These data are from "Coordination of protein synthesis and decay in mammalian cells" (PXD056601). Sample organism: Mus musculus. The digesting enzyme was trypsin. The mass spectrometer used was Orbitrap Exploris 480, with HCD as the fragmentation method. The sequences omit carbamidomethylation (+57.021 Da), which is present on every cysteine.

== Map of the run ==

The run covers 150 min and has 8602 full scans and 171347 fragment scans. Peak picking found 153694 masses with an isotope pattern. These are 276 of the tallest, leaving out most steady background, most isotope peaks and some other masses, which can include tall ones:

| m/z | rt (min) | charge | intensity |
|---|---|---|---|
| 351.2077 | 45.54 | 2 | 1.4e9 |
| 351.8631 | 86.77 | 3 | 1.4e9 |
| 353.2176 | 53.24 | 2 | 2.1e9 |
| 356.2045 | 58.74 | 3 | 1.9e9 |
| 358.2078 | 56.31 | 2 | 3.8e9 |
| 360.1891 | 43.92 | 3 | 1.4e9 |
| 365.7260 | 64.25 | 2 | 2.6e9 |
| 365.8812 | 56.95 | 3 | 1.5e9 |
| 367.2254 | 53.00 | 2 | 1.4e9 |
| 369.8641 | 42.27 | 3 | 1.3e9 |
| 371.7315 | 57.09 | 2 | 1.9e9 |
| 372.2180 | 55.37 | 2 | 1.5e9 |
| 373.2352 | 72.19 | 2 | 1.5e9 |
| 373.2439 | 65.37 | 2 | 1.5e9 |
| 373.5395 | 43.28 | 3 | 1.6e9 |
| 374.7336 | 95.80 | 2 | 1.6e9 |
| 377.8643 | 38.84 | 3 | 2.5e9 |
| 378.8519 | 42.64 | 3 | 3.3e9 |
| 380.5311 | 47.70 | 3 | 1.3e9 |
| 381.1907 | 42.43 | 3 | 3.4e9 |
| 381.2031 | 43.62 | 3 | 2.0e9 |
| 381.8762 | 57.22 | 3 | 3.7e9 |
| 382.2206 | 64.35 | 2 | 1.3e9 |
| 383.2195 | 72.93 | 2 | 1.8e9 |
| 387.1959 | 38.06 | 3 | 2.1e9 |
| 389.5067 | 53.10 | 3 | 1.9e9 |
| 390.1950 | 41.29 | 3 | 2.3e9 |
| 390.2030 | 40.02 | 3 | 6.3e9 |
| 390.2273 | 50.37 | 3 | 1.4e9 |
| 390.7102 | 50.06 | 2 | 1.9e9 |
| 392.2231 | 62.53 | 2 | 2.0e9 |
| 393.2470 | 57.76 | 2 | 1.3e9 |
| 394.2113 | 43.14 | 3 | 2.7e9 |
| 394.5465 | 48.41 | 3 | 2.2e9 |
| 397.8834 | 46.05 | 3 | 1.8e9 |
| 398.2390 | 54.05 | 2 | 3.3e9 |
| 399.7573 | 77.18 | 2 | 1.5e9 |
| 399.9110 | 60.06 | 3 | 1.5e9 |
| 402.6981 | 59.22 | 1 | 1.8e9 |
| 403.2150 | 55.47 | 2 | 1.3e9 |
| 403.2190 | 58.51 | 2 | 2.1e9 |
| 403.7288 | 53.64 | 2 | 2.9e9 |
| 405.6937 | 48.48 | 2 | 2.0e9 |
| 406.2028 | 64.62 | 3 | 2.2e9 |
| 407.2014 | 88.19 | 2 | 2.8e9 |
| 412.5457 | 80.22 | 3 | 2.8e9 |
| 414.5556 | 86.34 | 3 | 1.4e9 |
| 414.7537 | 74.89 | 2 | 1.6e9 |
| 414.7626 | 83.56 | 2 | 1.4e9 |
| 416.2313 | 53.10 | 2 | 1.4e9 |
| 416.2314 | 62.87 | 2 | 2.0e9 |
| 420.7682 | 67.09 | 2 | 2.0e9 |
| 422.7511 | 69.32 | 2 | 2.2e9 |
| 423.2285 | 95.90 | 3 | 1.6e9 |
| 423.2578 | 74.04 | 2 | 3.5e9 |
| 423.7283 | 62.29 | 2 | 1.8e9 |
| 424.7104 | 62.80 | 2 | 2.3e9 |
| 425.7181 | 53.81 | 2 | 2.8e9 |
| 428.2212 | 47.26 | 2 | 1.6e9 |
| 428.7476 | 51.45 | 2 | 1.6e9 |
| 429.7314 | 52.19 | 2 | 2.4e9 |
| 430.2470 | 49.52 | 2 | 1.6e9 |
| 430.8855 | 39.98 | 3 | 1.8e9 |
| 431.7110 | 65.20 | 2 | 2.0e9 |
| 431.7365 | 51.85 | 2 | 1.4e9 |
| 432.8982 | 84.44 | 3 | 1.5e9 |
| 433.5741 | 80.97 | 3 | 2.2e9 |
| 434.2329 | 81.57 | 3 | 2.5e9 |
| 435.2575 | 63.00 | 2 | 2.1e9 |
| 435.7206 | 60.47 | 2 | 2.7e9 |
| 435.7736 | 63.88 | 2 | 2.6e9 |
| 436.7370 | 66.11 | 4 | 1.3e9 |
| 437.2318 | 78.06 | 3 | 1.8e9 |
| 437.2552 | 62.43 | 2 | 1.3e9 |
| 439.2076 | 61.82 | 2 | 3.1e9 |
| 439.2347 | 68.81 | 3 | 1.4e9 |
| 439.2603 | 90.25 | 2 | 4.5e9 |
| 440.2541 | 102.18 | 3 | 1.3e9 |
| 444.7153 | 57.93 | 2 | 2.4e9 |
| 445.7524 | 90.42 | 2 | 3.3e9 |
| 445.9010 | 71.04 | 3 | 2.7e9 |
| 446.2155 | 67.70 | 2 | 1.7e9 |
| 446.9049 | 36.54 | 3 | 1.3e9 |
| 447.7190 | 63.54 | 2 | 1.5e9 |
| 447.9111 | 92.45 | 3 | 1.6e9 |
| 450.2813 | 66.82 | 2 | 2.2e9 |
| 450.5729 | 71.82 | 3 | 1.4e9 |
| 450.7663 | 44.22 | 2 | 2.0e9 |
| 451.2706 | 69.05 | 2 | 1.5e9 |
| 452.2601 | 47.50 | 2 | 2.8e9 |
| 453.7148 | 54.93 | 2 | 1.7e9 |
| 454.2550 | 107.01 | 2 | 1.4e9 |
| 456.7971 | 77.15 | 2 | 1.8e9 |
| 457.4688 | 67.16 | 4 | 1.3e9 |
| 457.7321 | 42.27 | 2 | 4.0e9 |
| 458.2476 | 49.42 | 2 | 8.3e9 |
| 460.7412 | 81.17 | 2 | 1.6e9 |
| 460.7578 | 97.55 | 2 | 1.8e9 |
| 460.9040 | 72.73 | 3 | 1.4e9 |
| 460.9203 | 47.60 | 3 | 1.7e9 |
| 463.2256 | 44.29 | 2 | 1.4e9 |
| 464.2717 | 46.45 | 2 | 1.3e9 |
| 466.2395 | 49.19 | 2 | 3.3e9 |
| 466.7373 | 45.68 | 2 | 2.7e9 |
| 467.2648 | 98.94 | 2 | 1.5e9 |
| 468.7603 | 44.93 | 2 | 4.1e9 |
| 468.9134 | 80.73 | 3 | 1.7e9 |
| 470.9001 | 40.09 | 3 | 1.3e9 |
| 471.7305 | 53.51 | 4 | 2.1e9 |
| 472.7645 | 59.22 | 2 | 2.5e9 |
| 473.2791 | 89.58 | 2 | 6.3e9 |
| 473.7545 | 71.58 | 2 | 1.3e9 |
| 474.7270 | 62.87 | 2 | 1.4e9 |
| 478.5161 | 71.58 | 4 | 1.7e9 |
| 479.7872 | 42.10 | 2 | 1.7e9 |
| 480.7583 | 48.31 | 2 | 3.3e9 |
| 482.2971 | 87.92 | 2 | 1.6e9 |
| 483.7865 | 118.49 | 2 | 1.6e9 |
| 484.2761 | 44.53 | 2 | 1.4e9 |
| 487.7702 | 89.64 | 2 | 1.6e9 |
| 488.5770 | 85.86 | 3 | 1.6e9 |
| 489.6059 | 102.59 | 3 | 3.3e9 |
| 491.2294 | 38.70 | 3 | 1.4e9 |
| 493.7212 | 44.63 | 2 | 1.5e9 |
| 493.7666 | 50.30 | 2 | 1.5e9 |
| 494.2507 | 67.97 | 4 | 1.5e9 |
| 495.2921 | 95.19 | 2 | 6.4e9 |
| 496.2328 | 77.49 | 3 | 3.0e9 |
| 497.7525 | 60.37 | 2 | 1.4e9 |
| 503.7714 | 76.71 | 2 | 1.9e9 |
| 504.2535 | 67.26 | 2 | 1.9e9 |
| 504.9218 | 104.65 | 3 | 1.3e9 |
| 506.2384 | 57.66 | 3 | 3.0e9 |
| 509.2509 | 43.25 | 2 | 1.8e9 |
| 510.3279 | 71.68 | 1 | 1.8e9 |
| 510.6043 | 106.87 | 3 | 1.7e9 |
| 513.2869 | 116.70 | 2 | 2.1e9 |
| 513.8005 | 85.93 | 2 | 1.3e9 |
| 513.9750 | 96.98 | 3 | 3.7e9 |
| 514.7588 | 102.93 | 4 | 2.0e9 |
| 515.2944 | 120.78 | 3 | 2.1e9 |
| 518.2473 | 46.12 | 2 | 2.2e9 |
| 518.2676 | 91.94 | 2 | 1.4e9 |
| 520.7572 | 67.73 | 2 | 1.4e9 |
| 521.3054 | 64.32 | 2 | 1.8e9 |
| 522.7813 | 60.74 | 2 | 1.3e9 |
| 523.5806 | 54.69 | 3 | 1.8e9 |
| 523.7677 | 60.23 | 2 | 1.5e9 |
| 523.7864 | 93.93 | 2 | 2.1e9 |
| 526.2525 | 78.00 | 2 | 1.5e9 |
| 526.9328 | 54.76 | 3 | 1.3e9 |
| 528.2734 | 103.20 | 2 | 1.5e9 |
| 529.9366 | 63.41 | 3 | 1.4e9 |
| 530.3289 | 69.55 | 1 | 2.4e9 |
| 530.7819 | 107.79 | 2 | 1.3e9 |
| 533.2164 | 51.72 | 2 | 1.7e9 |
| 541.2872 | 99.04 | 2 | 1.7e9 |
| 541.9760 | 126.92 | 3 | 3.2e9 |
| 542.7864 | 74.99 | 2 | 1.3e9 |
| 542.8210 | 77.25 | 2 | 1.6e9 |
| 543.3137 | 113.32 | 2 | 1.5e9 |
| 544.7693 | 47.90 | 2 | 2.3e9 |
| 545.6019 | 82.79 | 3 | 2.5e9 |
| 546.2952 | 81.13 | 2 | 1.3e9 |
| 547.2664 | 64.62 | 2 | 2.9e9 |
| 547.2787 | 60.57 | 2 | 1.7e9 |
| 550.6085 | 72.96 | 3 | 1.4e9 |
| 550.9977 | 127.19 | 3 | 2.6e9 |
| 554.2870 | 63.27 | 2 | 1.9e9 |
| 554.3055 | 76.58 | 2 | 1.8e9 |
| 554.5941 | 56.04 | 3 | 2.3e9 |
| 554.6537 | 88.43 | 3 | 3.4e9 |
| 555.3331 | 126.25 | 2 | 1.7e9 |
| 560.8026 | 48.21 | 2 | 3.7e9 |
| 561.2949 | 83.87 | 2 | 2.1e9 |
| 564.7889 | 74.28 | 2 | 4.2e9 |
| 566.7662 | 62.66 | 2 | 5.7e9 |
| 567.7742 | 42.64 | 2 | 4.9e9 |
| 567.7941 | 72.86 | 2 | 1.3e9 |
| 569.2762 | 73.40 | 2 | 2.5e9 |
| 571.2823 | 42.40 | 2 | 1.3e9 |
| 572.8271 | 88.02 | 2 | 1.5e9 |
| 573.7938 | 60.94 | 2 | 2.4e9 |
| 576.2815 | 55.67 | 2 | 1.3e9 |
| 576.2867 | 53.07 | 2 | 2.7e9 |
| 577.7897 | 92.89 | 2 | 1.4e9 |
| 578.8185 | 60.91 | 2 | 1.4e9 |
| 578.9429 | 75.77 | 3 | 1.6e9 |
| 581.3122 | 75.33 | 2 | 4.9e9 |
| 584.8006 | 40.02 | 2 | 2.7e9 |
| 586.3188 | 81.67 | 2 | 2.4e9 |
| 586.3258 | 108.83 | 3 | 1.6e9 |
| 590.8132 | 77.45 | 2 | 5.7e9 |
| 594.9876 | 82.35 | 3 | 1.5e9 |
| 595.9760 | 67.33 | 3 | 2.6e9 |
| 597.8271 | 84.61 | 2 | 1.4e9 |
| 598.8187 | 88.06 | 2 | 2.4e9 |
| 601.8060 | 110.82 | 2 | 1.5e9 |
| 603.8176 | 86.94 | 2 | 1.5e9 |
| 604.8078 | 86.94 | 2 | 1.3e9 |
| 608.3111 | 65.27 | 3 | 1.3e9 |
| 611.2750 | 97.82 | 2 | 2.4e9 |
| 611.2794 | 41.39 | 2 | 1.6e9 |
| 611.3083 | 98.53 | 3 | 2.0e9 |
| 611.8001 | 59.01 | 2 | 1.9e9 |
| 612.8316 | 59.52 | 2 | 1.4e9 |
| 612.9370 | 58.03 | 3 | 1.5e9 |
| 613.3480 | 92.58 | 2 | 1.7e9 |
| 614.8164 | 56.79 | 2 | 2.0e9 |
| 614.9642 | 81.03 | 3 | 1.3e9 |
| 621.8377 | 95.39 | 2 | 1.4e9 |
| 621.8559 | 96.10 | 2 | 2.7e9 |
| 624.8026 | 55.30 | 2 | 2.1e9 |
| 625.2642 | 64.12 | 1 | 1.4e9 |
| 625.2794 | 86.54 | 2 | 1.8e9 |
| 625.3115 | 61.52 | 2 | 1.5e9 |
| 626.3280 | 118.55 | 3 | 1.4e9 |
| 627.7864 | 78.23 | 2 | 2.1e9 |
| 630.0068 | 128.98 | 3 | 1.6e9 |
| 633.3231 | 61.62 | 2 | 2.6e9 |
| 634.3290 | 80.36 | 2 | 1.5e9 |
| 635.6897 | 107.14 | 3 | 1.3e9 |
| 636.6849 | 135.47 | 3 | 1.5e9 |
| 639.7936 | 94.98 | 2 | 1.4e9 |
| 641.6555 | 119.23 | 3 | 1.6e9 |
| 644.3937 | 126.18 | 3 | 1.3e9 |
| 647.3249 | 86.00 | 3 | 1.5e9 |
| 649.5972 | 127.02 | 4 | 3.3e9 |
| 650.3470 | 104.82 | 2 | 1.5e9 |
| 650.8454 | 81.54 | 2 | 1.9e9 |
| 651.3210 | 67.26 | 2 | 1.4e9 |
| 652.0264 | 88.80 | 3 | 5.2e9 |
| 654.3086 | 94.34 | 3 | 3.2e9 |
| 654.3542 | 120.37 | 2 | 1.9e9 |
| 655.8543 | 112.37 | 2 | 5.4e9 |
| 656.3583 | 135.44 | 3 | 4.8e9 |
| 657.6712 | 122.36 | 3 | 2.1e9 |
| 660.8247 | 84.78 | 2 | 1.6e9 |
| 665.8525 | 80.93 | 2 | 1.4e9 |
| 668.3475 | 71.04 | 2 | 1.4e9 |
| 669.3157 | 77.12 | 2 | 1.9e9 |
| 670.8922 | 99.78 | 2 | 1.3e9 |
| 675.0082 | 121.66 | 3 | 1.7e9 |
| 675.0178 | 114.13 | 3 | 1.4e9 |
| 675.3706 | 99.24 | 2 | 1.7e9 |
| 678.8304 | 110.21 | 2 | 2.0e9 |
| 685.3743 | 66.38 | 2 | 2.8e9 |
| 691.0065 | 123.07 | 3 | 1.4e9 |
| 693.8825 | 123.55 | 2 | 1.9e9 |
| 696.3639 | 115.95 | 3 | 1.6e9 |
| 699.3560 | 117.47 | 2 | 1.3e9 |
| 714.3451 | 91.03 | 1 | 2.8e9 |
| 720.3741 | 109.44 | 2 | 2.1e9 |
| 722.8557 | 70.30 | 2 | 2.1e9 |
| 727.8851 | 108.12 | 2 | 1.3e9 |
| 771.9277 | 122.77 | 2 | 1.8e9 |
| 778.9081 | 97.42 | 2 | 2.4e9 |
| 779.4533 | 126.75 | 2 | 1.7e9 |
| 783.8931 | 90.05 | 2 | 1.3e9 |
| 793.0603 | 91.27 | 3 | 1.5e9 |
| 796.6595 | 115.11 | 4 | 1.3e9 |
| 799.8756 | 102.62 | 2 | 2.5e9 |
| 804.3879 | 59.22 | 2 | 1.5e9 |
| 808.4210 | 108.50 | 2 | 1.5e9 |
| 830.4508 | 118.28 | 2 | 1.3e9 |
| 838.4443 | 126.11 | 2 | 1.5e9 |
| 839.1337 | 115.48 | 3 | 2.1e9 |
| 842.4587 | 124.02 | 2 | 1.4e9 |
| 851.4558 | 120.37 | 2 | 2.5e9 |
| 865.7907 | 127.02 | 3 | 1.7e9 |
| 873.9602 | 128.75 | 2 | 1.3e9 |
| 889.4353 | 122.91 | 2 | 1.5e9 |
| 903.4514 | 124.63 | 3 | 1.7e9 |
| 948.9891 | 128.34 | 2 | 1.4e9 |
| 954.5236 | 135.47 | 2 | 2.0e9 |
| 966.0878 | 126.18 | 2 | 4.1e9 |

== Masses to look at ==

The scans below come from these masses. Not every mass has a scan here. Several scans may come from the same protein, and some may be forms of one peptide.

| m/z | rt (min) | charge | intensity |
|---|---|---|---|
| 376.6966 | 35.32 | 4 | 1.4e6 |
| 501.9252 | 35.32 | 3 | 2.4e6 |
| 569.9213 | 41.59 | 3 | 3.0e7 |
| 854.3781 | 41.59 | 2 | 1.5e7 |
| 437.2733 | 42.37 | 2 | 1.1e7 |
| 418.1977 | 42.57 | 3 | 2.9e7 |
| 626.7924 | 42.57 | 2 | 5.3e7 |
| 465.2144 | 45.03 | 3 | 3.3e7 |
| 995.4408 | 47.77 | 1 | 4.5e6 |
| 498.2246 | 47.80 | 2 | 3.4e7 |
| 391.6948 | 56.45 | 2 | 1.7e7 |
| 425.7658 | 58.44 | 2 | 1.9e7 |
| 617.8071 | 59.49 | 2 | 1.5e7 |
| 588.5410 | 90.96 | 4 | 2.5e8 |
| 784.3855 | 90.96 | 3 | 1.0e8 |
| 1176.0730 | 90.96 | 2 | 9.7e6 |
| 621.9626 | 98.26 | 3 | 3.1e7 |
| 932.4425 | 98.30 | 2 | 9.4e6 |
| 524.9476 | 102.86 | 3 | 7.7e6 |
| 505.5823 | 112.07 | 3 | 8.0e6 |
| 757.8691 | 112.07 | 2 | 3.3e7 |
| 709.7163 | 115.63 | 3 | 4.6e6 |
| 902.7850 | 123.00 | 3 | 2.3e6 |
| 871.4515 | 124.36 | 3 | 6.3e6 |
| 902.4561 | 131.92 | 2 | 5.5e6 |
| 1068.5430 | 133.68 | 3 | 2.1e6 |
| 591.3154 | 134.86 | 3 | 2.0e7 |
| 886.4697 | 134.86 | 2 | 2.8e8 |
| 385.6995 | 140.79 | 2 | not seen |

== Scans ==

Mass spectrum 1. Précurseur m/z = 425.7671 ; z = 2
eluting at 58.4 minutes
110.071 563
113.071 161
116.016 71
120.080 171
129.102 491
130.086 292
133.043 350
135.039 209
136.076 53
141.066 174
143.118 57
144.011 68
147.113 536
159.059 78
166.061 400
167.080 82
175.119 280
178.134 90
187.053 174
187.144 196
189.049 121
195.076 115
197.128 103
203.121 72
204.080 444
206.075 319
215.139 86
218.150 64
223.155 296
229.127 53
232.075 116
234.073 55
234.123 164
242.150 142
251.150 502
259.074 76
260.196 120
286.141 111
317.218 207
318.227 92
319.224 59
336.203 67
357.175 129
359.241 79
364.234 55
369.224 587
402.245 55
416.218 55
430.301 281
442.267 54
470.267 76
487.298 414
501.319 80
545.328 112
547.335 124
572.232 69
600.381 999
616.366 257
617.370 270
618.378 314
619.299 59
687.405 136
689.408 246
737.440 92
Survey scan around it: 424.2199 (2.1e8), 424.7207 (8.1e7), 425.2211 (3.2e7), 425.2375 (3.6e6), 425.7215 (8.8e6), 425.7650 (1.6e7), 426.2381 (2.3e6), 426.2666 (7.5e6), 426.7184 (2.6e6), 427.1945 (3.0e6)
Peak assignments: y1 +R (175.119); y3 +LA (359.241); y4 +Q (487.298); y5 +I (600.381); y6 +H (737.440); y6++ (369.224); b2 +LH (251.150); b3 +I (364.234); y2-NH3 (229.127); y4-NH3 (470.267); a2 (223.155); immonium H (110.071)
Sequences that fit:
1) LHIQLAR: 85%
2) IHLQIAR: 10%
The sequence fits with Ile and with Leu.

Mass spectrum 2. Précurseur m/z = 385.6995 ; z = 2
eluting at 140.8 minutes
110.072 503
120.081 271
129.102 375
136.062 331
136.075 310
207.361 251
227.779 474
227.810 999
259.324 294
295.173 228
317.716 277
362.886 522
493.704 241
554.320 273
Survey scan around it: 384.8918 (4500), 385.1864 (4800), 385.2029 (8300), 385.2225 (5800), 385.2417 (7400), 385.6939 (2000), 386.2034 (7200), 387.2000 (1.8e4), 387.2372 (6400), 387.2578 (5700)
Peak assignments: immonium H (110.072)
Sequences that fit:
1) KHSGEGR: 60%

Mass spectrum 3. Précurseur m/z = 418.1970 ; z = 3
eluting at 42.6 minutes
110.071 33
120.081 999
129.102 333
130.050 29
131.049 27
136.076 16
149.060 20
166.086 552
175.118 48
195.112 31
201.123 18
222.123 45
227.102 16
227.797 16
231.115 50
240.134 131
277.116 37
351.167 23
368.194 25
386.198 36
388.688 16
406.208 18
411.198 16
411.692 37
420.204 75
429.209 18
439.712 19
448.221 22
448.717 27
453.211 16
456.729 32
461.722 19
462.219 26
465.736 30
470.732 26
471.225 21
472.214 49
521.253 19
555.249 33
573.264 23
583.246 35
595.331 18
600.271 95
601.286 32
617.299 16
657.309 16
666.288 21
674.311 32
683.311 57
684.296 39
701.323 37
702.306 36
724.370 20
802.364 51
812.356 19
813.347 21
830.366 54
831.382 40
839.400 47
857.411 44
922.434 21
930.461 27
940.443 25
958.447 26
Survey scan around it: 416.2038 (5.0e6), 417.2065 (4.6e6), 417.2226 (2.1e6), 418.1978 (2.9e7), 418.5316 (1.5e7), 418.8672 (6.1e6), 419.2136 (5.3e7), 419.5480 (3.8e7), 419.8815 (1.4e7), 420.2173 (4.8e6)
Peak assignments: y1 +F (166.086); b7 (857.411); b7++ (429.209); y2-H2O (277.116); b2-H2O (240.134); b3-H2O (368.194); b5-H2O (595.331); b6-H2O (724.370); b7-H2O (839.400); b7-H2O++ (420.204); b8-H2O (940.443); b8-H2O++ (470.732); int ARED (472.214); immonium F (120.081)
Sequences that fit:
1) EKQAREDTEF: 90%

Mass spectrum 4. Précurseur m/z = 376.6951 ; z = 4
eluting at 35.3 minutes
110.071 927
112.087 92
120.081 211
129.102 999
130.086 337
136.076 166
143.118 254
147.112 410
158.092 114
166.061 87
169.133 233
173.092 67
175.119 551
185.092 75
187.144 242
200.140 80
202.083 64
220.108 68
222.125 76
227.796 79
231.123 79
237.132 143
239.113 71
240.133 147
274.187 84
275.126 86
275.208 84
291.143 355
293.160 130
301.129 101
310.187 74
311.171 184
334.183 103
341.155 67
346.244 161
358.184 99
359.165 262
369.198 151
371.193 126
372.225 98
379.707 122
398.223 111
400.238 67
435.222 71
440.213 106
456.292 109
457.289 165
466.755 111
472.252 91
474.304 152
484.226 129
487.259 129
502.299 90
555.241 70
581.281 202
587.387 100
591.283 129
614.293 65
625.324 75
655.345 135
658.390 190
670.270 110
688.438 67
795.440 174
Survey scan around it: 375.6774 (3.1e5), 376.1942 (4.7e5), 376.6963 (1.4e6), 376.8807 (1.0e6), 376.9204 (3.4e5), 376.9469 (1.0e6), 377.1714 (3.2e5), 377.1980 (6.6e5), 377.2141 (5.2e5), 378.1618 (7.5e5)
Peak assignments: y1 +K (147.112); y2 +K (275.208); y3 +A (346.244); y4 +Q (474.304); y5 +L (587.387); y6 +T (688.438); y8++ +DE (466.755); y1-H2O (129.102); y1-NH3 (130.086); y4-H2O (456.292); y7-H2O++ (400.238); b2-NH3 (240.133); b2-H2O++ (120.081); b3-H2O (310.187); b3-NH3 (311.171); b4-NH3 (440.213); b5-NH3 (555.241); b6-NH3 (670.270)
Sequences that fit:
1) QKAEDDETLQAKK: 99%

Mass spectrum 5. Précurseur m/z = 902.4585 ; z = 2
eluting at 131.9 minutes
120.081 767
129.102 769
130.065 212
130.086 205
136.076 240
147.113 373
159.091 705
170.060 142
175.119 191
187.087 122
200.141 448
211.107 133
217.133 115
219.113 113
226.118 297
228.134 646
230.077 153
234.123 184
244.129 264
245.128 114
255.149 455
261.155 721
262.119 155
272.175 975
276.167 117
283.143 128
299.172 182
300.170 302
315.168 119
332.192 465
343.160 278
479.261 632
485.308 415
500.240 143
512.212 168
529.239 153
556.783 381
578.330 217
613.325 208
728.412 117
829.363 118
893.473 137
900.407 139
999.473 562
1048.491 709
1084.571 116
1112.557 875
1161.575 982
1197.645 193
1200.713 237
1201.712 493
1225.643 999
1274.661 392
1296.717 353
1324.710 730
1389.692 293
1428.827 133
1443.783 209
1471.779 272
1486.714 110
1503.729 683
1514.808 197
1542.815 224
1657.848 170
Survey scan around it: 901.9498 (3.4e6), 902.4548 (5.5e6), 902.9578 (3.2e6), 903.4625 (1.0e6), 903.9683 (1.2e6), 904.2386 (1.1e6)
Peak assignments: y1 +K (147.113); y10 (1161.575); y11 +L (1274.661); y12 +D (1389.692); y13 +N (1503.729); y1-H2O (129.102); y1-NH3 (130.086); y2-H2O (244.129); y13-NH3 (1486.714)
Sequences that fit:
1) ATKNDLETQISNLNDK: 90%

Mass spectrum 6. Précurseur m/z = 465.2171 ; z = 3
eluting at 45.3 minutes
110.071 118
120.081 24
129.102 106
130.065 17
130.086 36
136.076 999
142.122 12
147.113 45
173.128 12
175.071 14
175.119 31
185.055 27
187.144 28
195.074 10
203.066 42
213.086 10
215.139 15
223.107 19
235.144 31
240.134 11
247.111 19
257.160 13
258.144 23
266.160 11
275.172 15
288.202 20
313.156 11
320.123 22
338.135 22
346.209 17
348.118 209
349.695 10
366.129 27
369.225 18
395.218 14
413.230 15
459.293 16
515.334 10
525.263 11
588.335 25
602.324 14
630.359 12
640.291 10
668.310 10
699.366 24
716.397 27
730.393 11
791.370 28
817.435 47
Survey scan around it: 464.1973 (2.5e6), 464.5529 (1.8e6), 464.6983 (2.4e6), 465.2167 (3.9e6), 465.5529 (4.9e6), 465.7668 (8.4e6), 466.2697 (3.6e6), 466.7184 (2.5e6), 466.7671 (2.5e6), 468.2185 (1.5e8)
Peak assignments: y1 +K (147.113); y2 +Q (275.172); y4 +SY (525.263); y5 +D (640.291); b2 +HK (266.160); b3 +F (413.230); b5++ +PD (313.156); y1-H2O (129.102); y1-NH3 (130.086); y2-H2O (257.160); y2-NH3 (258.144); b3-H2O (395.218); int DS-CO (175.071); int DS-H2O (185.055); int DS (203.066); int PD (213.086); int DSY-H2O (348.118); int DSY (366.129); immonium H (110.071); immonium F (120.081); immonium Y (136.076)
Sequences that fit:
1) HKFPDEDSYQK: 99%

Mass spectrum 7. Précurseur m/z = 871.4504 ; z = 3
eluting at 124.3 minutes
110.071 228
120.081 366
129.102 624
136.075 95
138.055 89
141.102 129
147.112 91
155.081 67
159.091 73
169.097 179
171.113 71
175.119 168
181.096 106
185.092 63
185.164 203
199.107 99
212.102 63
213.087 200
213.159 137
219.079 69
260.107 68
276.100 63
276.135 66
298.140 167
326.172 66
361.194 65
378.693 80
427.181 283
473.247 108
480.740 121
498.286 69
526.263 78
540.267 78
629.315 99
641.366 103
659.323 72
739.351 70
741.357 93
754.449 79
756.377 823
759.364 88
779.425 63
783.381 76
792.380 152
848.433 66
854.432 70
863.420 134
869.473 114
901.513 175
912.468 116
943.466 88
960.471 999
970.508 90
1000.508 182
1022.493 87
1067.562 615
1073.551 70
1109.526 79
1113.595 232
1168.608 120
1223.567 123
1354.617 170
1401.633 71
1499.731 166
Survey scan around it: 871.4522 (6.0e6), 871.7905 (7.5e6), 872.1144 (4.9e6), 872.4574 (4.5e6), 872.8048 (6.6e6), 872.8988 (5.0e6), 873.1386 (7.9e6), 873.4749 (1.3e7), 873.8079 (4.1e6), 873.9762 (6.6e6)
Peak assignments: y1 +R (175.119); y5 (629.315); y6 +Y (792.380); y7 +A (863.420); y8 +P (960.471); y8++ (480.740); y9 +I (1073.551); y13 (1499.731); b2 +LG (171.113); b8 (759.364); b10 +LQ (1000.508); b11 +I (1113.595); b8-H2O (741.357); b9-H2O (854.432); int PAE (298.140); int PAEE (427.181); int PAEEI (540.267); immonium H (110.071); immonium F (120.081); immonium Y (136.075)
Sequences that fit:
1) LGPDGATFLQIPAEEIPAYMSVHR: 90%
Another precursor seems to contribute: IKDNAVLFPDISMTPTIPWSPNR, charge 3, m/z 871.46; its peaks: y4 (473.247); y5 (659.323); b7 (754.449); y6 (756.377); b8 (901.513); y8 (970.508); y9 (1067.562); y10 (1168.608)

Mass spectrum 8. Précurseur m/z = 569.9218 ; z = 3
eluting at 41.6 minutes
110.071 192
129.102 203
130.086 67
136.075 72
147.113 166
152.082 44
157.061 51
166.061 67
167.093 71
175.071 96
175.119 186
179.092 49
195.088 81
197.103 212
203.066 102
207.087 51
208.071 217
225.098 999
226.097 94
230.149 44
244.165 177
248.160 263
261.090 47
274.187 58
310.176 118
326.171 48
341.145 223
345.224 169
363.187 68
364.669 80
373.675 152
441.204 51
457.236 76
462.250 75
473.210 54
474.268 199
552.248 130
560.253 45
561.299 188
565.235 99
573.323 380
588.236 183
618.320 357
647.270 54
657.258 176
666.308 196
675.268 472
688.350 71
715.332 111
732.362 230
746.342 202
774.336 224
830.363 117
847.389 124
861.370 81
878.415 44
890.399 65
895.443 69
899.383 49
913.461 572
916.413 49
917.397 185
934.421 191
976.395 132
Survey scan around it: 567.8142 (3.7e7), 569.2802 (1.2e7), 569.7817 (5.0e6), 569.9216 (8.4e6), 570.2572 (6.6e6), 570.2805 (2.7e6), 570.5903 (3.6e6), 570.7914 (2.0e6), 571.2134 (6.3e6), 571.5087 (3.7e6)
Peak assignments: y1 +R (175.119); y2 +V (274.187); y3 +A (345.224); y4 +E (474.268); y5 +S (561.299); y6 +G (618.320); y7 +N (732.362); y8 +D (847.389); y9 +S (934.421); b2 +DS (203.066); b5 +GRG (473.210); b6 +D (588.236); b7 +S (675.268); b8 +V (774.336); b9 +S (861.370); b10 +D (976.395); y4-NH3 (457.236); y7-NH3 (715.332); y8-NH3 (830.363); y9-H2O (916.413); y9-NH3 (917.397); y11-NH3++ (552.248); b7-H2O (657.258); a2 (175.071); a7 (647.270); a8 (746.342)
Sequences that fit:
1) DSGRGDSVSDNGSEAVR: 99%
Another precursor seems to contribute: SHPQDPIDTK, charge 2, m/z 569.28; its peaks: y1 (147.113); b2 (225.098); y2 (248.160); y3 (363.187); b5 (565.235); y5 (573.323); y6 (688.350); b8 (890.399); y8 (913.461)

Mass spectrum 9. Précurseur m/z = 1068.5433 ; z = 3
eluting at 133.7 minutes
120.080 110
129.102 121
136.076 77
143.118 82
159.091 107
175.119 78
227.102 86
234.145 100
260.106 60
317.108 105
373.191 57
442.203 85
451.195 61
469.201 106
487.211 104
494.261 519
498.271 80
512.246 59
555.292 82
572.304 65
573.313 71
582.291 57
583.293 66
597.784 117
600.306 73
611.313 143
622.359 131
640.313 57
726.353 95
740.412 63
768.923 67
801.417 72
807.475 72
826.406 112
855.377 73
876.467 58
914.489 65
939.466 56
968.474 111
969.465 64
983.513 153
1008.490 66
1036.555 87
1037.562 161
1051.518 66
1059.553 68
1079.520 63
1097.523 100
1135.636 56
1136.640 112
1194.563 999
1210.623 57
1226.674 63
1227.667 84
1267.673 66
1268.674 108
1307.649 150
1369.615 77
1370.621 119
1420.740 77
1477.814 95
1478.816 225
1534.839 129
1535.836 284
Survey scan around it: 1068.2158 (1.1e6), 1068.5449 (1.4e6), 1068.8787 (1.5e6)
Peak assignments: y1 +R (175.119); y4 +YSS (512.246); y5 +V (611.313); y6 +D (726.353); y7 +E (855.377); y8 +I (968.474); y9 +E (1097.523); y10 +P (1194.563); y10++ (597.784); y11 +I (1307.649); y12 +L (1420.740); b3 +GAM (260.106); b4 +L (373.191); b6 +SL (573.313); b13 (1210.623); y9-H2O (1079.520); b5-H2O (442.203); b6-H2O (555.292); b18-H2O++ (826.406); immonium Y (136.076)
Sequences that fit:
1) GAMLSLATGLAHSGSDLSLLIPEIEDVYSSR at M+1: 90%

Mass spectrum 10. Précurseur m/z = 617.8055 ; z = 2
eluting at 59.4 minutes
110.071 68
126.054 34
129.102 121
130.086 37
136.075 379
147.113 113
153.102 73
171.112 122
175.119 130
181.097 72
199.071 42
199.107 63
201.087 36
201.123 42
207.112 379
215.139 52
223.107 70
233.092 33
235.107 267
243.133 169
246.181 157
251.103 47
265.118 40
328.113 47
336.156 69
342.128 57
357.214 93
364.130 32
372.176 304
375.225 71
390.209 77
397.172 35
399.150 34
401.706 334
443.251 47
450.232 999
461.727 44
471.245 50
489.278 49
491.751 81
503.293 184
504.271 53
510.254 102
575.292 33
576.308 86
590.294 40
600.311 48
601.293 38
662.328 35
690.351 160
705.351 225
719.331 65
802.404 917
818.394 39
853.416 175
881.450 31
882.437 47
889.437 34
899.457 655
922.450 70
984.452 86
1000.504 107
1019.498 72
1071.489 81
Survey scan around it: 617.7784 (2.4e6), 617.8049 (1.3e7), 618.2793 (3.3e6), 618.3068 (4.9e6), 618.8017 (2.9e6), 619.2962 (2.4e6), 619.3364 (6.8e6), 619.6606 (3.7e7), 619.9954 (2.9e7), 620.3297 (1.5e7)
Peak assignments: y1 +R (175.119); y3 +QS (390.209); y4 +L (503.293); y6 +SD (705.351); y7 +P (802.404); y7++ (401.706); y8 +P (899.457); y8++ (450.232); y9 +T (1000.504); b2 +AY (235.107); b3 +T (336.156); y5-H2O (600.311); y5-NH3 (601.293); y8-H2O (881.450); y8-NH3 (882.437); y9-H2O++ (491.751); a2 (207.112); int TP-CO (171.112); int TP-H2O (181.097); int TP (199.107); int YT (265.118); int PPSD (397.172); int PPSDL (510.254); immonium Y (136.075)
Sequences that fit:
1) AYTPPSDLQSR: 99%

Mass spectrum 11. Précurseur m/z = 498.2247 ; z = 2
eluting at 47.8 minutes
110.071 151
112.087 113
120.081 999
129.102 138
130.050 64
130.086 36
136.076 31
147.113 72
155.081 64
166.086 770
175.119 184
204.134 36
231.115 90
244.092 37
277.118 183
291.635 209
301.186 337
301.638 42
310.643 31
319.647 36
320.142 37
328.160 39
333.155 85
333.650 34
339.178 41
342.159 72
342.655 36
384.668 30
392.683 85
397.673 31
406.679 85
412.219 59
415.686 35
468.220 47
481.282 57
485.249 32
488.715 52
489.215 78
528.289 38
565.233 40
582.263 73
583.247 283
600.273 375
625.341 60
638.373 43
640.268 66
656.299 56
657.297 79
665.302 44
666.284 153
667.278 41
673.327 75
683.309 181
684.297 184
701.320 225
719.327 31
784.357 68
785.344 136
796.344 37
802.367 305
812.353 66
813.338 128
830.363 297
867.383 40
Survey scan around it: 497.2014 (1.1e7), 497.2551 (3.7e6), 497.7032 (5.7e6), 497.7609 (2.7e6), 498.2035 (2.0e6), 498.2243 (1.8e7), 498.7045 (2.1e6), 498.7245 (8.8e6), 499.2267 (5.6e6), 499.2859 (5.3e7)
Peak assignments: y1 +F (166.086); y6 (796.344); y7 +A (867.383); b4 (485.249); b5 +D (600.273); b6 +T (701.320); b7 +E (830.363); b7++ (415.686); y2-H2O (277.118); b3-NH3 (339.178); b4-NH3 (468.220); b5-H2O (582.263); b5-NH3 (583.247); b5-H2O++ (291.635); b6-H2O (683.309); b6-NH3 (684.297); b6-H2O++ (342.159); b7-H2O (812.353); b7-NH3 (813.338); b7-H2O++ (406.679); a6 (673.327); a7 (802.367); prec-H2O++ (489.215); immonium R-NH3 (112.087); immonium F (120.081)
Sequences that fit:
1) QAREDTEF: 99%

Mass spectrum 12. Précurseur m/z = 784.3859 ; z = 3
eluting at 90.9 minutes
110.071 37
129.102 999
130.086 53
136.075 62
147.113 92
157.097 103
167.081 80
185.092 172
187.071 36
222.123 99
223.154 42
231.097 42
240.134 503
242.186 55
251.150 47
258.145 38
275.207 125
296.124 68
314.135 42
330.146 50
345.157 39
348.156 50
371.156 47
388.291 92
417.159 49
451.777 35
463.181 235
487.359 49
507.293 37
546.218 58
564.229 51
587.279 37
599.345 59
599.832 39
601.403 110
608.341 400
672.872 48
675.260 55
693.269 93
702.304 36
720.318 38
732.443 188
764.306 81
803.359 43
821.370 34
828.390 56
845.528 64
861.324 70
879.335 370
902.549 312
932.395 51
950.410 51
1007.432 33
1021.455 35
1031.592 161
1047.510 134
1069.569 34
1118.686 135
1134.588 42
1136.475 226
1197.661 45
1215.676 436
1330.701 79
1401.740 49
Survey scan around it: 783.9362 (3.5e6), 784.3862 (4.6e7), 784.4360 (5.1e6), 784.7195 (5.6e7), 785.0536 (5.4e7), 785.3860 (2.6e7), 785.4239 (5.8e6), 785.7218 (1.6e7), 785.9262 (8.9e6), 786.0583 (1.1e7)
Peak assignments: y1 +K (147.113); y2 +K (275.207); y3 +L (388.291); y4 +V (487.359); y5 +N (601.403); y6 +M (732.443); y7 +L (845.528); y8 +G (902.549); y8++ (451.777); y9 +E (1031.592); y11 +PS (1215.676); y11++ (608.341); y12 +D (1330.701); y13 +A (1401.740); y19++ (1047.510); b2 +EK (258.145); b6 (720.318); b7 +T (821.370); b8 +E (950.410); b9 +A (1021.455); b10 +D (1136.475); y1-H2O (129.102); y1-NH3 (130.086); y9-H2O++ (507.293); y11-H2O (1197.661); y11-NH3++ (599.832); b2-H2O (240.134); b5-H2O (587.279); b6-H2O (702.304); b7-H2O (803.359); b8-H2O (932.395); int PS-CO (157.097); int PS-H2O (167.081); int PS (185.092); int AD (187.071); int TE (231.097); int LK (242.186); int PSE-H2O (296.124); int PSE (314.135); int PSY-H2O (330.146); int MNV (345.157); int PSY (348.156); int ADPS (371.156); int DTEA (417.159); int PSYD (463.181); int PSYDT (564.229); int PSYDTE (693.269); immonium Y (136.075)
Sequences that fit:
1) EKPSYDTEADPSEGLMNVLKK: 99%

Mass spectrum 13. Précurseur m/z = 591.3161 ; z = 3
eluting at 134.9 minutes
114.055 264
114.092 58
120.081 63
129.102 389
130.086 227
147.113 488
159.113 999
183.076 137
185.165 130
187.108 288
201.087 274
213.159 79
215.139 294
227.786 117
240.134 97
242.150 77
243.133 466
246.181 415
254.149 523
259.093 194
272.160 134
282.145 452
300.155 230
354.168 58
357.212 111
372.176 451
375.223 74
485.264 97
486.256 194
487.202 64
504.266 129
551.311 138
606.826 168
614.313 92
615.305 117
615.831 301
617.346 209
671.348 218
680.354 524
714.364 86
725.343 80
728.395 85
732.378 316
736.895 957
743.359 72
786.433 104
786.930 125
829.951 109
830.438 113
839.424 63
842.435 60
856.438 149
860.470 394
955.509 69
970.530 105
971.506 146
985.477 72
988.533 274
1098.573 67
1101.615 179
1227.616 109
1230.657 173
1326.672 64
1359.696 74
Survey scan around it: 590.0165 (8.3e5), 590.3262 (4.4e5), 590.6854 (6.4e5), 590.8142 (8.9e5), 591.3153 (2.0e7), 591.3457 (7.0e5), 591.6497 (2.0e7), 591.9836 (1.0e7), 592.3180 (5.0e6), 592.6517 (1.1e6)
Peak assignments: y1 +K (147.113); y2 +V (246.181); y3 +E (375.223); y4 +E (504.266); y5 +L (617.346); y6 +D (732.378); y7 +K (860.470); y8 +Q (988.533); y9 +L (1101.615); y9++ (551.311); y10 +E (1230.657); y10++ (615.831); y11 +E (1359.696); y11++ (680.354); y12++ +L (736.895); y13++ +V (786.433); y14++ +S (829.951); b1 +[+42.0106]-A (114.055); b2 +S (201.087); b3 +V (300.155); y1-H2O (129.102); y1-NH3 (130.086); y3-H2O (357.212); y4-H2O (486.256); y6-H2O (714.364); y8-NH3 (971.506); y10-H2O++ (606.826); y11-H2O++ (671.348); b2-H2O (183.076); b3-H2O (282.145); a3 (272.160); int SV-CO (159.113); int VL-CO (185.165); int SV (187.108); int VL (213.159); int LE-CO (215.139); int LQ (242.150); int LE (243.133); int EE (259.093); int LEE-H2O (354.168); int LEE (372.176); int LEEL (485.264); int DLEE (487.202); y13++ M+1 (786.930)
Sequences that fit:
1) [+42.0106]-ASVLEELQKDLEEVK: 99%

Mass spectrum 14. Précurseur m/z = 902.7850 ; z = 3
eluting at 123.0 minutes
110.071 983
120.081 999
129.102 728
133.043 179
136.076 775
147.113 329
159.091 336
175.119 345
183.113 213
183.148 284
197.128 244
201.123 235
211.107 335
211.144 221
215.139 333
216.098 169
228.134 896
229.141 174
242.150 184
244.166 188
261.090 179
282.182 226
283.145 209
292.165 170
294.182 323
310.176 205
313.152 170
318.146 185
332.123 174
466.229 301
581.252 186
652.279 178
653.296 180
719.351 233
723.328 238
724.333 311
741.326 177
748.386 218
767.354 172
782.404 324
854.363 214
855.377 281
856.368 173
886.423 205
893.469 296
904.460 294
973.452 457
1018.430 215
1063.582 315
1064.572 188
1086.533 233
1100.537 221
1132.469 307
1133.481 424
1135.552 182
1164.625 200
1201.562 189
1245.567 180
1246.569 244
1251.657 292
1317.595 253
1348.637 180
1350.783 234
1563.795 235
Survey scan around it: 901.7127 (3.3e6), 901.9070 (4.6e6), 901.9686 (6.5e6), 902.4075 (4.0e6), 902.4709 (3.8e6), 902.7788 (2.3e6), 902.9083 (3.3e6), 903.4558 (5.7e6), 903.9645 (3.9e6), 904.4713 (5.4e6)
Peak assignments: y1 +K (147.113); y7 (886.423); y8 +S (973.452); y9 +I (1086.533); y10 +D (1201.562); b9 (1135.552); y1-H2O (129.102); a2 (215.139); immonium H (110.071); immonium C(cam) (133.043); immonium Y (136.076)
Sequences that fit:
1) EIDMLLKEYLLSGDISEAEHCLK: 90%

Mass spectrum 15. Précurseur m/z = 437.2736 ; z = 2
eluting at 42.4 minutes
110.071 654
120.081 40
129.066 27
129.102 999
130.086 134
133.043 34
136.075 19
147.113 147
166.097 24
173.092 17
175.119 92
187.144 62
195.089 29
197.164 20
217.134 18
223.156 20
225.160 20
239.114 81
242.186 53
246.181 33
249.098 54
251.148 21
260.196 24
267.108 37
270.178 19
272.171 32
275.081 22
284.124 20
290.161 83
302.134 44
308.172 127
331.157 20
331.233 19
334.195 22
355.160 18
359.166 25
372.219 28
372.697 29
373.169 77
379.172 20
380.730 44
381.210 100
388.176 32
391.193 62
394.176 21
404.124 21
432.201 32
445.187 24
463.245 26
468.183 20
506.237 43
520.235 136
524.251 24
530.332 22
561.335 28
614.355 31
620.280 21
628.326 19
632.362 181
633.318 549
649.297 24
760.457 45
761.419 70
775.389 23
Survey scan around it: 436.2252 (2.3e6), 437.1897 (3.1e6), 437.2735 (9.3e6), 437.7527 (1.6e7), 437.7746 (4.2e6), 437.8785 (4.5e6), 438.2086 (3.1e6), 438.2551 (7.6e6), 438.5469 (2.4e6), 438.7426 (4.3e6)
Peak assignments: y1 +K (147.113); y2 +I (260.196); y3 +A (331.233); y6 +ATE (632.362); y7 +K (760.457); y7++ (380.730); b2 +LK (242.186); b6 (614.355); y1-H2O (129.102); y1-NH3 (130.086); y6-NH3++ (308.172); y7-NH3++ (372.219); b2-NH3 (225.160)
Sequences that fit:
1) LKATEAIK: 85%
2) IKKDELK: 15%
The evidence is split between these peptides.
Another precursor seems to contribute: SRDFNEECPR, charge 3, m/z 437.19; its peaks: y1 (175.119); y2 (272.171); b3 (359.166); y3 (432.201); b4 (506.237); b5 (620.280)

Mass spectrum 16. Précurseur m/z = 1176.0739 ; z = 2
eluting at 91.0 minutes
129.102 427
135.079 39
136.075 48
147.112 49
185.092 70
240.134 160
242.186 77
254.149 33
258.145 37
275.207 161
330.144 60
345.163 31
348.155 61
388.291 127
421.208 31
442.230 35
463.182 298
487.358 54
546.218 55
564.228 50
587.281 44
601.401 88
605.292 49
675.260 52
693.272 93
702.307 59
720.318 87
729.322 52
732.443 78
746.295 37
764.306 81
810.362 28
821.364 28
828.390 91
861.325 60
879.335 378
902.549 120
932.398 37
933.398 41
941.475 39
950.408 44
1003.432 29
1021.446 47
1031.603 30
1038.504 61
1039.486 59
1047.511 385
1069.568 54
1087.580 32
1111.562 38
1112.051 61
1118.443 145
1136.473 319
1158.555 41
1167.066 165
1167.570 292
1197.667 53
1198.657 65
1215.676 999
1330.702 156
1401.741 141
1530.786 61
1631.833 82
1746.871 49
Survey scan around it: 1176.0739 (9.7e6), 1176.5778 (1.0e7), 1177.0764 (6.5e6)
Same neutral mass as scan 12, in a different charge state and at about the same time. Shared peaks include that scan's y4, y5, y6, y8, y11, y12, y13 and y19++.
Peak assignments: y1 +K (147.112); y2 +K (275.207); y3 +L (388.291); y4 +V (487.358); y5 +N (601.401); y6 +M (732.443); y8 +GL (902.549); y11 +PSE (1215.676); y12 +D (1330.702); y13 +A (1401.741); y14 +E (1530.786); y15 +T (1631.833); y16 +D (1746.871); y19++ +PSY (1047.511); y20++ +K (1111.562); b2 +EK (258.145); b4 +PS (442.230); b5 +Y (605.292); b6 +D (720.318); b7 +T (821.364); b8 +E (950.408); b9 +A (1021.446); b10 +D (1136.473); b15++ (810.362); y1-H2O (129.102); y11-H2O (1197.667); y11-NH3 (1198.657); y19-H2O++ (1038.504); b2-H2O (240.134); b5-H2O (587.281); b6-H2O (702.307); b8-H2O (932.398); b9-H2O (1003.432); prec-H2O++ (1167.066); prec-NH3++ (1167.570); int PS (185.092); int LK (242.186); int PSY-H2O (330.144); int PSY (348.155); int PSYD (463.182); int PSYDT (564.228); int PSYDTE (693.272); immonium Y (136.075); b8-H2O M+1 (933.398)
Sequences that fit:
1) EKPSYDTEADPSEGLMNVLKK: 99%

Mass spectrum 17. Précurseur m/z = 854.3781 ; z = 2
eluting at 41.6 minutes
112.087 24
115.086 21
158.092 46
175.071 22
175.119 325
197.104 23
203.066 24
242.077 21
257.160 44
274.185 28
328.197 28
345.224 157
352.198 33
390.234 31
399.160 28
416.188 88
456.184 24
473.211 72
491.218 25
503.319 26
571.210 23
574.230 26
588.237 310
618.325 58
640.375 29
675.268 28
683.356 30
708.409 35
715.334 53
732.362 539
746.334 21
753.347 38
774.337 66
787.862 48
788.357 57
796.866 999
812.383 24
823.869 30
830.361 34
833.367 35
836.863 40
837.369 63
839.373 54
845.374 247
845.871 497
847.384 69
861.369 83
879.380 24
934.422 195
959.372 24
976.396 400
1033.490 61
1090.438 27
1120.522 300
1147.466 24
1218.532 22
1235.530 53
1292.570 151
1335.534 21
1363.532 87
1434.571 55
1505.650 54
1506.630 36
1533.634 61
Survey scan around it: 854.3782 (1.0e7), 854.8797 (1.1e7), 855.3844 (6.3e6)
Same neutral mass as scan 8, in a different charge state and at about the same time. Shared peaks include that scan's b10, y1, y2, y3, y6, y7, y8 and y9.
Peak assignments: y1 +R (175.119); y2 +V (274.185); y3 +A (345.224); y6 +GSE (618.325); y7 +N (732.362); y8 +D (847.384); y9 +S (934.422); y10 +V (1033.490); y11 +S (1120.522); y13 +GD (1292.570); y15++ +GR (753.347); y16++ +S (796.866); b2 +DS (203.066); b4 +GR (416.188); b5 +G (473.211); b6 +D (588.237); b7 +S (675.268); b8 +V (774.337); b9 +S (861.369); b10 +D (976.396); b11 +N (1090.438); b12 +G (1147.466); b12++ (574.230); b14 +SE (1363.532); b15 +A (1434.571); b16 +V (1533.634); y1-NH3 (158.092); y2-NH3 (257.160); y3-NH3 (328.197); y7-NH3 (715.334); y8-NH3 (830.361); y12-NH3 (1218.532); y16-H2O++ (787.862); y16-NH3++ (788.357); b3-H2O (242.077); b4-NH3 (399.160); b5-NH3 (456.184); b6-NH3 (571.210); b10-NH3 (959.372); a2 (175.071); a14 (1335.534); a16 (1505.650); prec-H2O++ (845.374); prec-NH3++ (845.871); immonium R-NH3 (112.087)
Sequences that fit:
1) DSGRGDSVSDNGSEAVR: 99%

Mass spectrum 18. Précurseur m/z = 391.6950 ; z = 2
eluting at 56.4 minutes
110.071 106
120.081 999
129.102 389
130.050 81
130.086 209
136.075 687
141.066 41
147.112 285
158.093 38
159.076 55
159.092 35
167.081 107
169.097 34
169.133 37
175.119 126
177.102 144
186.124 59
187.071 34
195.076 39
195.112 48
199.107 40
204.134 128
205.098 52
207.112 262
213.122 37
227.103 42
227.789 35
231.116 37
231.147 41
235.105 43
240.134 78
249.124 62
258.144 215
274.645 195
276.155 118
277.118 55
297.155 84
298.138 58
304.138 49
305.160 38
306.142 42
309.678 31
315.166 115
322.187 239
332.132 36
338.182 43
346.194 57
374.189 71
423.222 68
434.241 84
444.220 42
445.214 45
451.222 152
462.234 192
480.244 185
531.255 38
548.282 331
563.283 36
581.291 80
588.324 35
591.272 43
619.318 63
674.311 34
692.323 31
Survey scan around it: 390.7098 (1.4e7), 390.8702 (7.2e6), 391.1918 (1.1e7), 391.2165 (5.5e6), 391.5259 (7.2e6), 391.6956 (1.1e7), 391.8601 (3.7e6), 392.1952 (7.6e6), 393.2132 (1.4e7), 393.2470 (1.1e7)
Peak assignments: nothing assigned
Sequences that fit: not identified
Part of the spectrum fits: KGEFETGFEK, charge 3, m/z 391.19; its peaks: y1 (147.112); b2 (186.124); y2 (276.155); b3 (315.166); y3 (423.222); b4 (462.234); y4 (480.244); y5 (581.291); b6 (692.323)

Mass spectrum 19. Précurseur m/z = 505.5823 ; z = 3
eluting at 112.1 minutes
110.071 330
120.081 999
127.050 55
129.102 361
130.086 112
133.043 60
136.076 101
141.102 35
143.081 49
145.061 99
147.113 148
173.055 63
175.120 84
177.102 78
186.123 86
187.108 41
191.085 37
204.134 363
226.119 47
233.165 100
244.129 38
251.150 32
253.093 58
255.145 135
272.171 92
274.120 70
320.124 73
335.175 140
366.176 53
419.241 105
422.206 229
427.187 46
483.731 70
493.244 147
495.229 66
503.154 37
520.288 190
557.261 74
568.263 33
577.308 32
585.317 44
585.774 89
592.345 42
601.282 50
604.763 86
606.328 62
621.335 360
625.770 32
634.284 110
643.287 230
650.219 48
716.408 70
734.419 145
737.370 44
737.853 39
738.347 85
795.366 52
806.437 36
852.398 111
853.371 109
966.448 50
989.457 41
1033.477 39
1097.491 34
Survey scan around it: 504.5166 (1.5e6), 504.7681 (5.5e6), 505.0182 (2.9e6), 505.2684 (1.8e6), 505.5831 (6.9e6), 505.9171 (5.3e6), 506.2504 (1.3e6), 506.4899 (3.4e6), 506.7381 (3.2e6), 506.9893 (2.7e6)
Peak assignments: y1 +R (175.120); y2 +P (272.171); y3 +F (419.241); y4 +T (520.288); y5 +T (621.335); y6 +L (734.419); y2-NH3 (255.145); y6-H2O (716.408); b5-H2O (503.154); b6-H2O (650.219); a1 (133.043); immonium F (120.081)
Sequences that fit:
1) CSEGSFLLTTFPR: 90%

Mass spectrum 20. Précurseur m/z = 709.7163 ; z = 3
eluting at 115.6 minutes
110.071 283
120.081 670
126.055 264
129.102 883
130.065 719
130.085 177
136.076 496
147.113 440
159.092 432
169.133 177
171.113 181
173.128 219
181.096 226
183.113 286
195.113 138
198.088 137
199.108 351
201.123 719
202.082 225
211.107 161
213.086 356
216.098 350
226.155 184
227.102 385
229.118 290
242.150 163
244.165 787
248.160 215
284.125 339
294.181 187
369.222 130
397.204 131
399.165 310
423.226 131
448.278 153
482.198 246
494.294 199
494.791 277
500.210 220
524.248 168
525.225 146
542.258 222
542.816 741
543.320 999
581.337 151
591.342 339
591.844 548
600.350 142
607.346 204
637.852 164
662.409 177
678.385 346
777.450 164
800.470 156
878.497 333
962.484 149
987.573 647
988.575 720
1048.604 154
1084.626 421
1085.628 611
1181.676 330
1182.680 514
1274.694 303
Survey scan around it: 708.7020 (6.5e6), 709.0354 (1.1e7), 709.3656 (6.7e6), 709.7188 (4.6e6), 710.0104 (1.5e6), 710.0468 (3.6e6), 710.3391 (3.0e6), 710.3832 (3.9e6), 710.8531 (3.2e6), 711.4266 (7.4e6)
Peak assignments: y1 +K (147.113); y2 +P (244.165); y5 +YTV (607.346); y6 +A (678.385); y7 +V (777.450); y8 +T (878.497); y10 +GI (1048.604); y12 +PE (1274.694); y12++ (637.852); b2 +NS (202.082); b6 (542.258); y1-H2O (129.102); y1-NH3 (130.085); y2-H2O (226.155); b6-H2O (524.248); b6-NH3 (525.225); int PEG (284.125); int PVP (294.181); immonium Y (136.076)
Sequences that fit:
1) NSSGPVPTLPEGITVAYTVPK: 99%
Another precursor seems to contribute: EVSQPDWTPPPEVTLSLTK, charge 3, m/z 708.70; its peaks: b2 (229.118); y2 (248.160); y4 (448.278); y6 (662.409); y9 (987.573); y10 (1084.626); y11 (1181.676)

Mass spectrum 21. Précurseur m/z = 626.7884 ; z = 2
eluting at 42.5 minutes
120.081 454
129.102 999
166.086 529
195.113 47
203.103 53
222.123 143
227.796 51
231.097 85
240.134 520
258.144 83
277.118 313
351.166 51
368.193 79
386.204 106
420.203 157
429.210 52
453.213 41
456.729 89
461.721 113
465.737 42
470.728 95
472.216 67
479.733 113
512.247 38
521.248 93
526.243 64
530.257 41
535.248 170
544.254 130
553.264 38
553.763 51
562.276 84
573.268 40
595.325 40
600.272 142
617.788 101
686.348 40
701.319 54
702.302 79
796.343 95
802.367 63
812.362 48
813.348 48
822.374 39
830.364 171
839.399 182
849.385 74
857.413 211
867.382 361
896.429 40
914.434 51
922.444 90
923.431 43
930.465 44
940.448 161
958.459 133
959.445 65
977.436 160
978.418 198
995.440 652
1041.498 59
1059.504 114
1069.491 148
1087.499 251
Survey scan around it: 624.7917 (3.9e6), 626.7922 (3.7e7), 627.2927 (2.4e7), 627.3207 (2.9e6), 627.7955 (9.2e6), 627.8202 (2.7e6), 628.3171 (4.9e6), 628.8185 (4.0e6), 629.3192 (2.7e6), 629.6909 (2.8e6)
Same neutral mass as scan 3, in a different charge state and at about the same time. The peaks in common include scan 3's b7, b7++ and y1.
Peak assignments: y1 +F (166.086); y6 (796.343); y7 +A (867.382); y8 +Q (995.440); y9++ +K (562.276); b2 +EK (258.144); b3 +Q (386.204); b7 (857.413); b7++ (429.210); b8 +T (958.459); b8++ (479.733); b9 +E (1087.499); b9++ (544.254); y2-H2O (277.118); y8-H2O (977.436); y8-NH3 (978.418); y9-H2O++ (553.264); y9-NH3++ (553.763); b2-H2O (240.134); b3-H2O (368.193); b5-H2O (595.325); b7-H2O (839.399); b7-H2O++ (420.203); b8-H2O (940.448); b8-H2O++ (470.728); b9-H2O (1069.491); b9-H2O++ (535.248); a8 (930.465); a9 (1059.504); prec-H2O++ (617.788); int TE-CO (203.103); int TE (231.097); int ARED (472.216); immonium F (120.081)
Sequences that fit:
1) EKQAREDTEF: 90%

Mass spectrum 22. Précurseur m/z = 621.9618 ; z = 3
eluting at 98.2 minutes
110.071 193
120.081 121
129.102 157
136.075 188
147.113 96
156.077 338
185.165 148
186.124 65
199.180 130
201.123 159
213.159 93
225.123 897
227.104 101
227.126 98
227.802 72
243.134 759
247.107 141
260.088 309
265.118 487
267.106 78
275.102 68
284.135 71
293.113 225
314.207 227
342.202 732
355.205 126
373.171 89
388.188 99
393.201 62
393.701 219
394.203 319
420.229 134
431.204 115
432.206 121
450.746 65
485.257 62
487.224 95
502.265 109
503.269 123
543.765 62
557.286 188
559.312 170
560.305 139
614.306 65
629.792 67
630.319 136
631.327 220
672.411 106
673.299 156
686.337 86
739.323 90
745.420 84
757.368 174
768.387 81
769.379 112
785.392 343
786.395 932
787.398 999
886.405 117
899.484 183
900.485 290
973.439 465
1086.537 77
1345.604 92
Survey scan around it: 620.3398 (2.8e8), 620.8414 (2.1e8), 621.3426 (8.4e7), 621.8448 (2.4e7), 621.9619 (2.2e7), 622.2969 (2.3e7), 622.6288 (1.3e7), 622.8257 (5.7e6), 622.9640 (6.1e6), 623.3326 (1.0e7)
Compared with scan 14, the neutral mass is about 842.47 Da lighter. The peaks in common include that scan's y1, y7, y8 and y9.
Peak assignments: y1 +K (147.113); y3 +CL (420.229); y4 +H (557.286); y5 +E (686.337); y6 +A (757.368); y7 +E (886.405); y8 +S (973.439); y8++ (487.224); y9 +I (1086.537); y9++ (543.765); y11++ +GD (629.792); y12 +S (1345.604); y12++ (673.299); y14++ +LL (786.395); b2 +EY (293.113); y1-H2O (129.102); b2-H2O (275.102); b3-H2O (388.188); a2 (265.118); int SGD (260.088); int LLS (314.207); int LSGD (373.171); immonium H (110.071); immonium Y (136.075)
Sequences that fit:
1) EYLLSGDISEAEHCLK: 99%

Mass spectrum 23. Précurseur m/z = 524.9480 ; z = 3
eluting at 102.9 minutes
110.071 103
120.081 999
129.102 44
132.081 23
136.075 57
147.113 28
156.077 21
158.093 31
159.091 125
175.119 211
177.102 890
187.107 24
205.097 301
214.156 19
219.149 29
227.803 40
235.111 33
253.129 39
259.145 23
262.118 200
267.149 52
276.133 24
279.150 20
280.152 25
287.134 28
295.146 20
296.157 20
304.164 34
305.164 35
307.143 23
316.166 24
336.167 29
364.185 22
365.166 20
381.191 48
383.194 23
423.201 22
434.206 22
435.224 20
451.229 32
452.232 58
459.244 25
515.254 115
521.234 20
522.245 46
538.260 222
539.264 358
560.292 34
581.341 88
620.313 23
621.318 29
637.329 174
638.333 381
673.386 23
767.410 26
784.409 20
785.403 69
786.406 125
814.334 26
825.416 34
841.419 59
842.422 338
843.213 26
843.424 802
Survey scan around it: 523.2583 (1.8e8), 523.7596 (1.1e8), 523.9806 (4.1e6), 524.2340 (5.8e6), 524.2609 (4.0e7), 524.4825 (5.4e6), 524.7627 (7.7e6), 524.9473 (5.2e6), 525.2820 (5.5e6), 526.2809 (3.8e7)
Peak assignments: y1 +K (147.113); y5 (581.341); y6 +W (767.410); b2 +FF (295.146); b3 +Q (423.201); y1-H2O (129.102); a2 (267.149); int PTH (336.167); int WPTH (522.245); immonium H (110.071); immonium F (120.081); immonium W (159.091)
Sequences that fit:
1) FFQLAAQWPTHVK: 25%

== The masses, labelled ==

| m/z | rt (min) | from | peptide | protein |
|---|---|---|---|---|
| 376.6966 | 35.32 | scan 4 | QKAEDDETLQAKK | Tcof1 |
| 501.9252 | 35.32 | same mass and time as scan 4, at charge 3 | QKAEDDETLQAKK | Tcof1 |
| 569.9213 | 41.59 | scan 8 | DSGRGDSVSDNGSEAVR | Pdcd4 |
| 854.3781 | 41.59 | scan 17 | DSGRGDSVSDNGSEAVR | Pdcd4 |
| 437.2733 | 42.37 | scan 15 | LKATEAIK | Tcof1 |
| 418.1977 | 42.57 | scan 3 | EKQAREDTEF | Cacybp |
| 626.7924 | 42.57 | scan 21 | EKQAREDTEF | Cacybp |
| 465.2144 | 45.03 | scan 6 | HKFPDEDSYQK | Pacs1 |
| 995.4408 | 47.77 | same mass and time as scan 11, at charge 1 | QAREDTEF | Cacybp |
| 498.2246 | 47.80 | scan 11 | QAREDTEF | Cacybp |
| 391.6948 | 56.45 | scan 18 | unknown | - |
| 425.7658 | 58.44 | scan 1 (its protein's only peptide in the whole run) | LHIQLAR | Dcakd (rests on one peptide) |
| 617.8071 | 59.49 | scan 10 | AYTPPSDLQSR | Mrpl50 |
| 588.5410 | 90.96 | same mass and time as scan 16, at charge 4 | EKPSYDTEADPSEGLMNVLKK | Cacybp |
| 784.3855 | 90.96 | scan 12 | EKPSYDTEADPSEGLMNVLKK | Cacybp |
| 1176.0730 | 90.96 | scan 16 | EKPSYDTEADPSEGLMNVLKK | Cacybp |
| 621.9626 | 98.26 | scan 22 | EYLLSGDISEAEHCLK | Pdcd4 |
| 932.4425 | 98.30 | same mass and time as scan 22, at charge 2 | EYLLSGDISEAEHCLK | Pdcd4 |
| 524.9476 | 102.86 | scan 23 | FFQLAAQWPTHVK (only a guess) | Pacs1, if the peptide is right |
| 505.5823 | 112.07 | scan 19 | CSEGSFLLTTFPR | Nono |
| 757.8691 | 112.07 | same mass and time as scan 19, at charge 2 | CSEGSFLLTTFPR | Nono |
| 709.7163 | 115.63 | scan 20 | NSSGPVPTLPEGITVAYTVPK | Uba5 |
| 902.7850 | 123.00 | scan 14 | EIDMLLKEYLLSGDISEAEHCLK | Pdcd4 |
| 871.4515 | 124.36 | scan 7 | LGPDGATFLQIPAEEIPAYMSVHR | Tcaf1 |
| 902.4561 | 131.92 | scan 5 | ATKNDLETQISNLNDK | - |
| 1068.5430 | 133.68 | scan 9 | GAMLSLATGLAHSGSDLSLLIPEIEDVYSSR at M+1 | Tcaf1 |
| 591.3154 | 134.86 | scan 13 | [+42.0106]-ASVLEELQKDLEEVK | Cacybp |
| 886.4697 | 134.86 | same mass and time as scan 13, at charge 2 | [+42.0106]-ASVLEELQKDLEEVK | Cacybp |
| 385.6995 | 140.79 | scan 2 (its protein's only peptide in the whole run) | KHSGEGR (uncertain) | Or5al7, if the peptide is right (rests on one peptide) |

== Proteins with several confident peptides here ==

- Scans 3, 11, 12, 13, 16 and 21: 4 peptides of Calcyclin-binding protein (Cacybp, Q9CXW3). These scans cover residues 2-16, 178-198 and 220-229 of its 229 residues.
- Scans 4 and 15: 2 peptides of Treacle protein (Tcof1, O08784). These scans cover residues 63-75 and 1172-1179 of its 1320 residues.
- Scans 7 and 9: 2 peptides of TRPM8 channel-associated factor 1 (Tcaf1, Q8BNE1). These scans cover residues 440-463 and 490-520 of its 924 residues.
- Scans 8, 14, 17 and 22: 3 peptides of Programmed cell death protein 4 (Pdcd4, Q61823). These scans cover residues 70-86 and 330-352 of its 469 residues.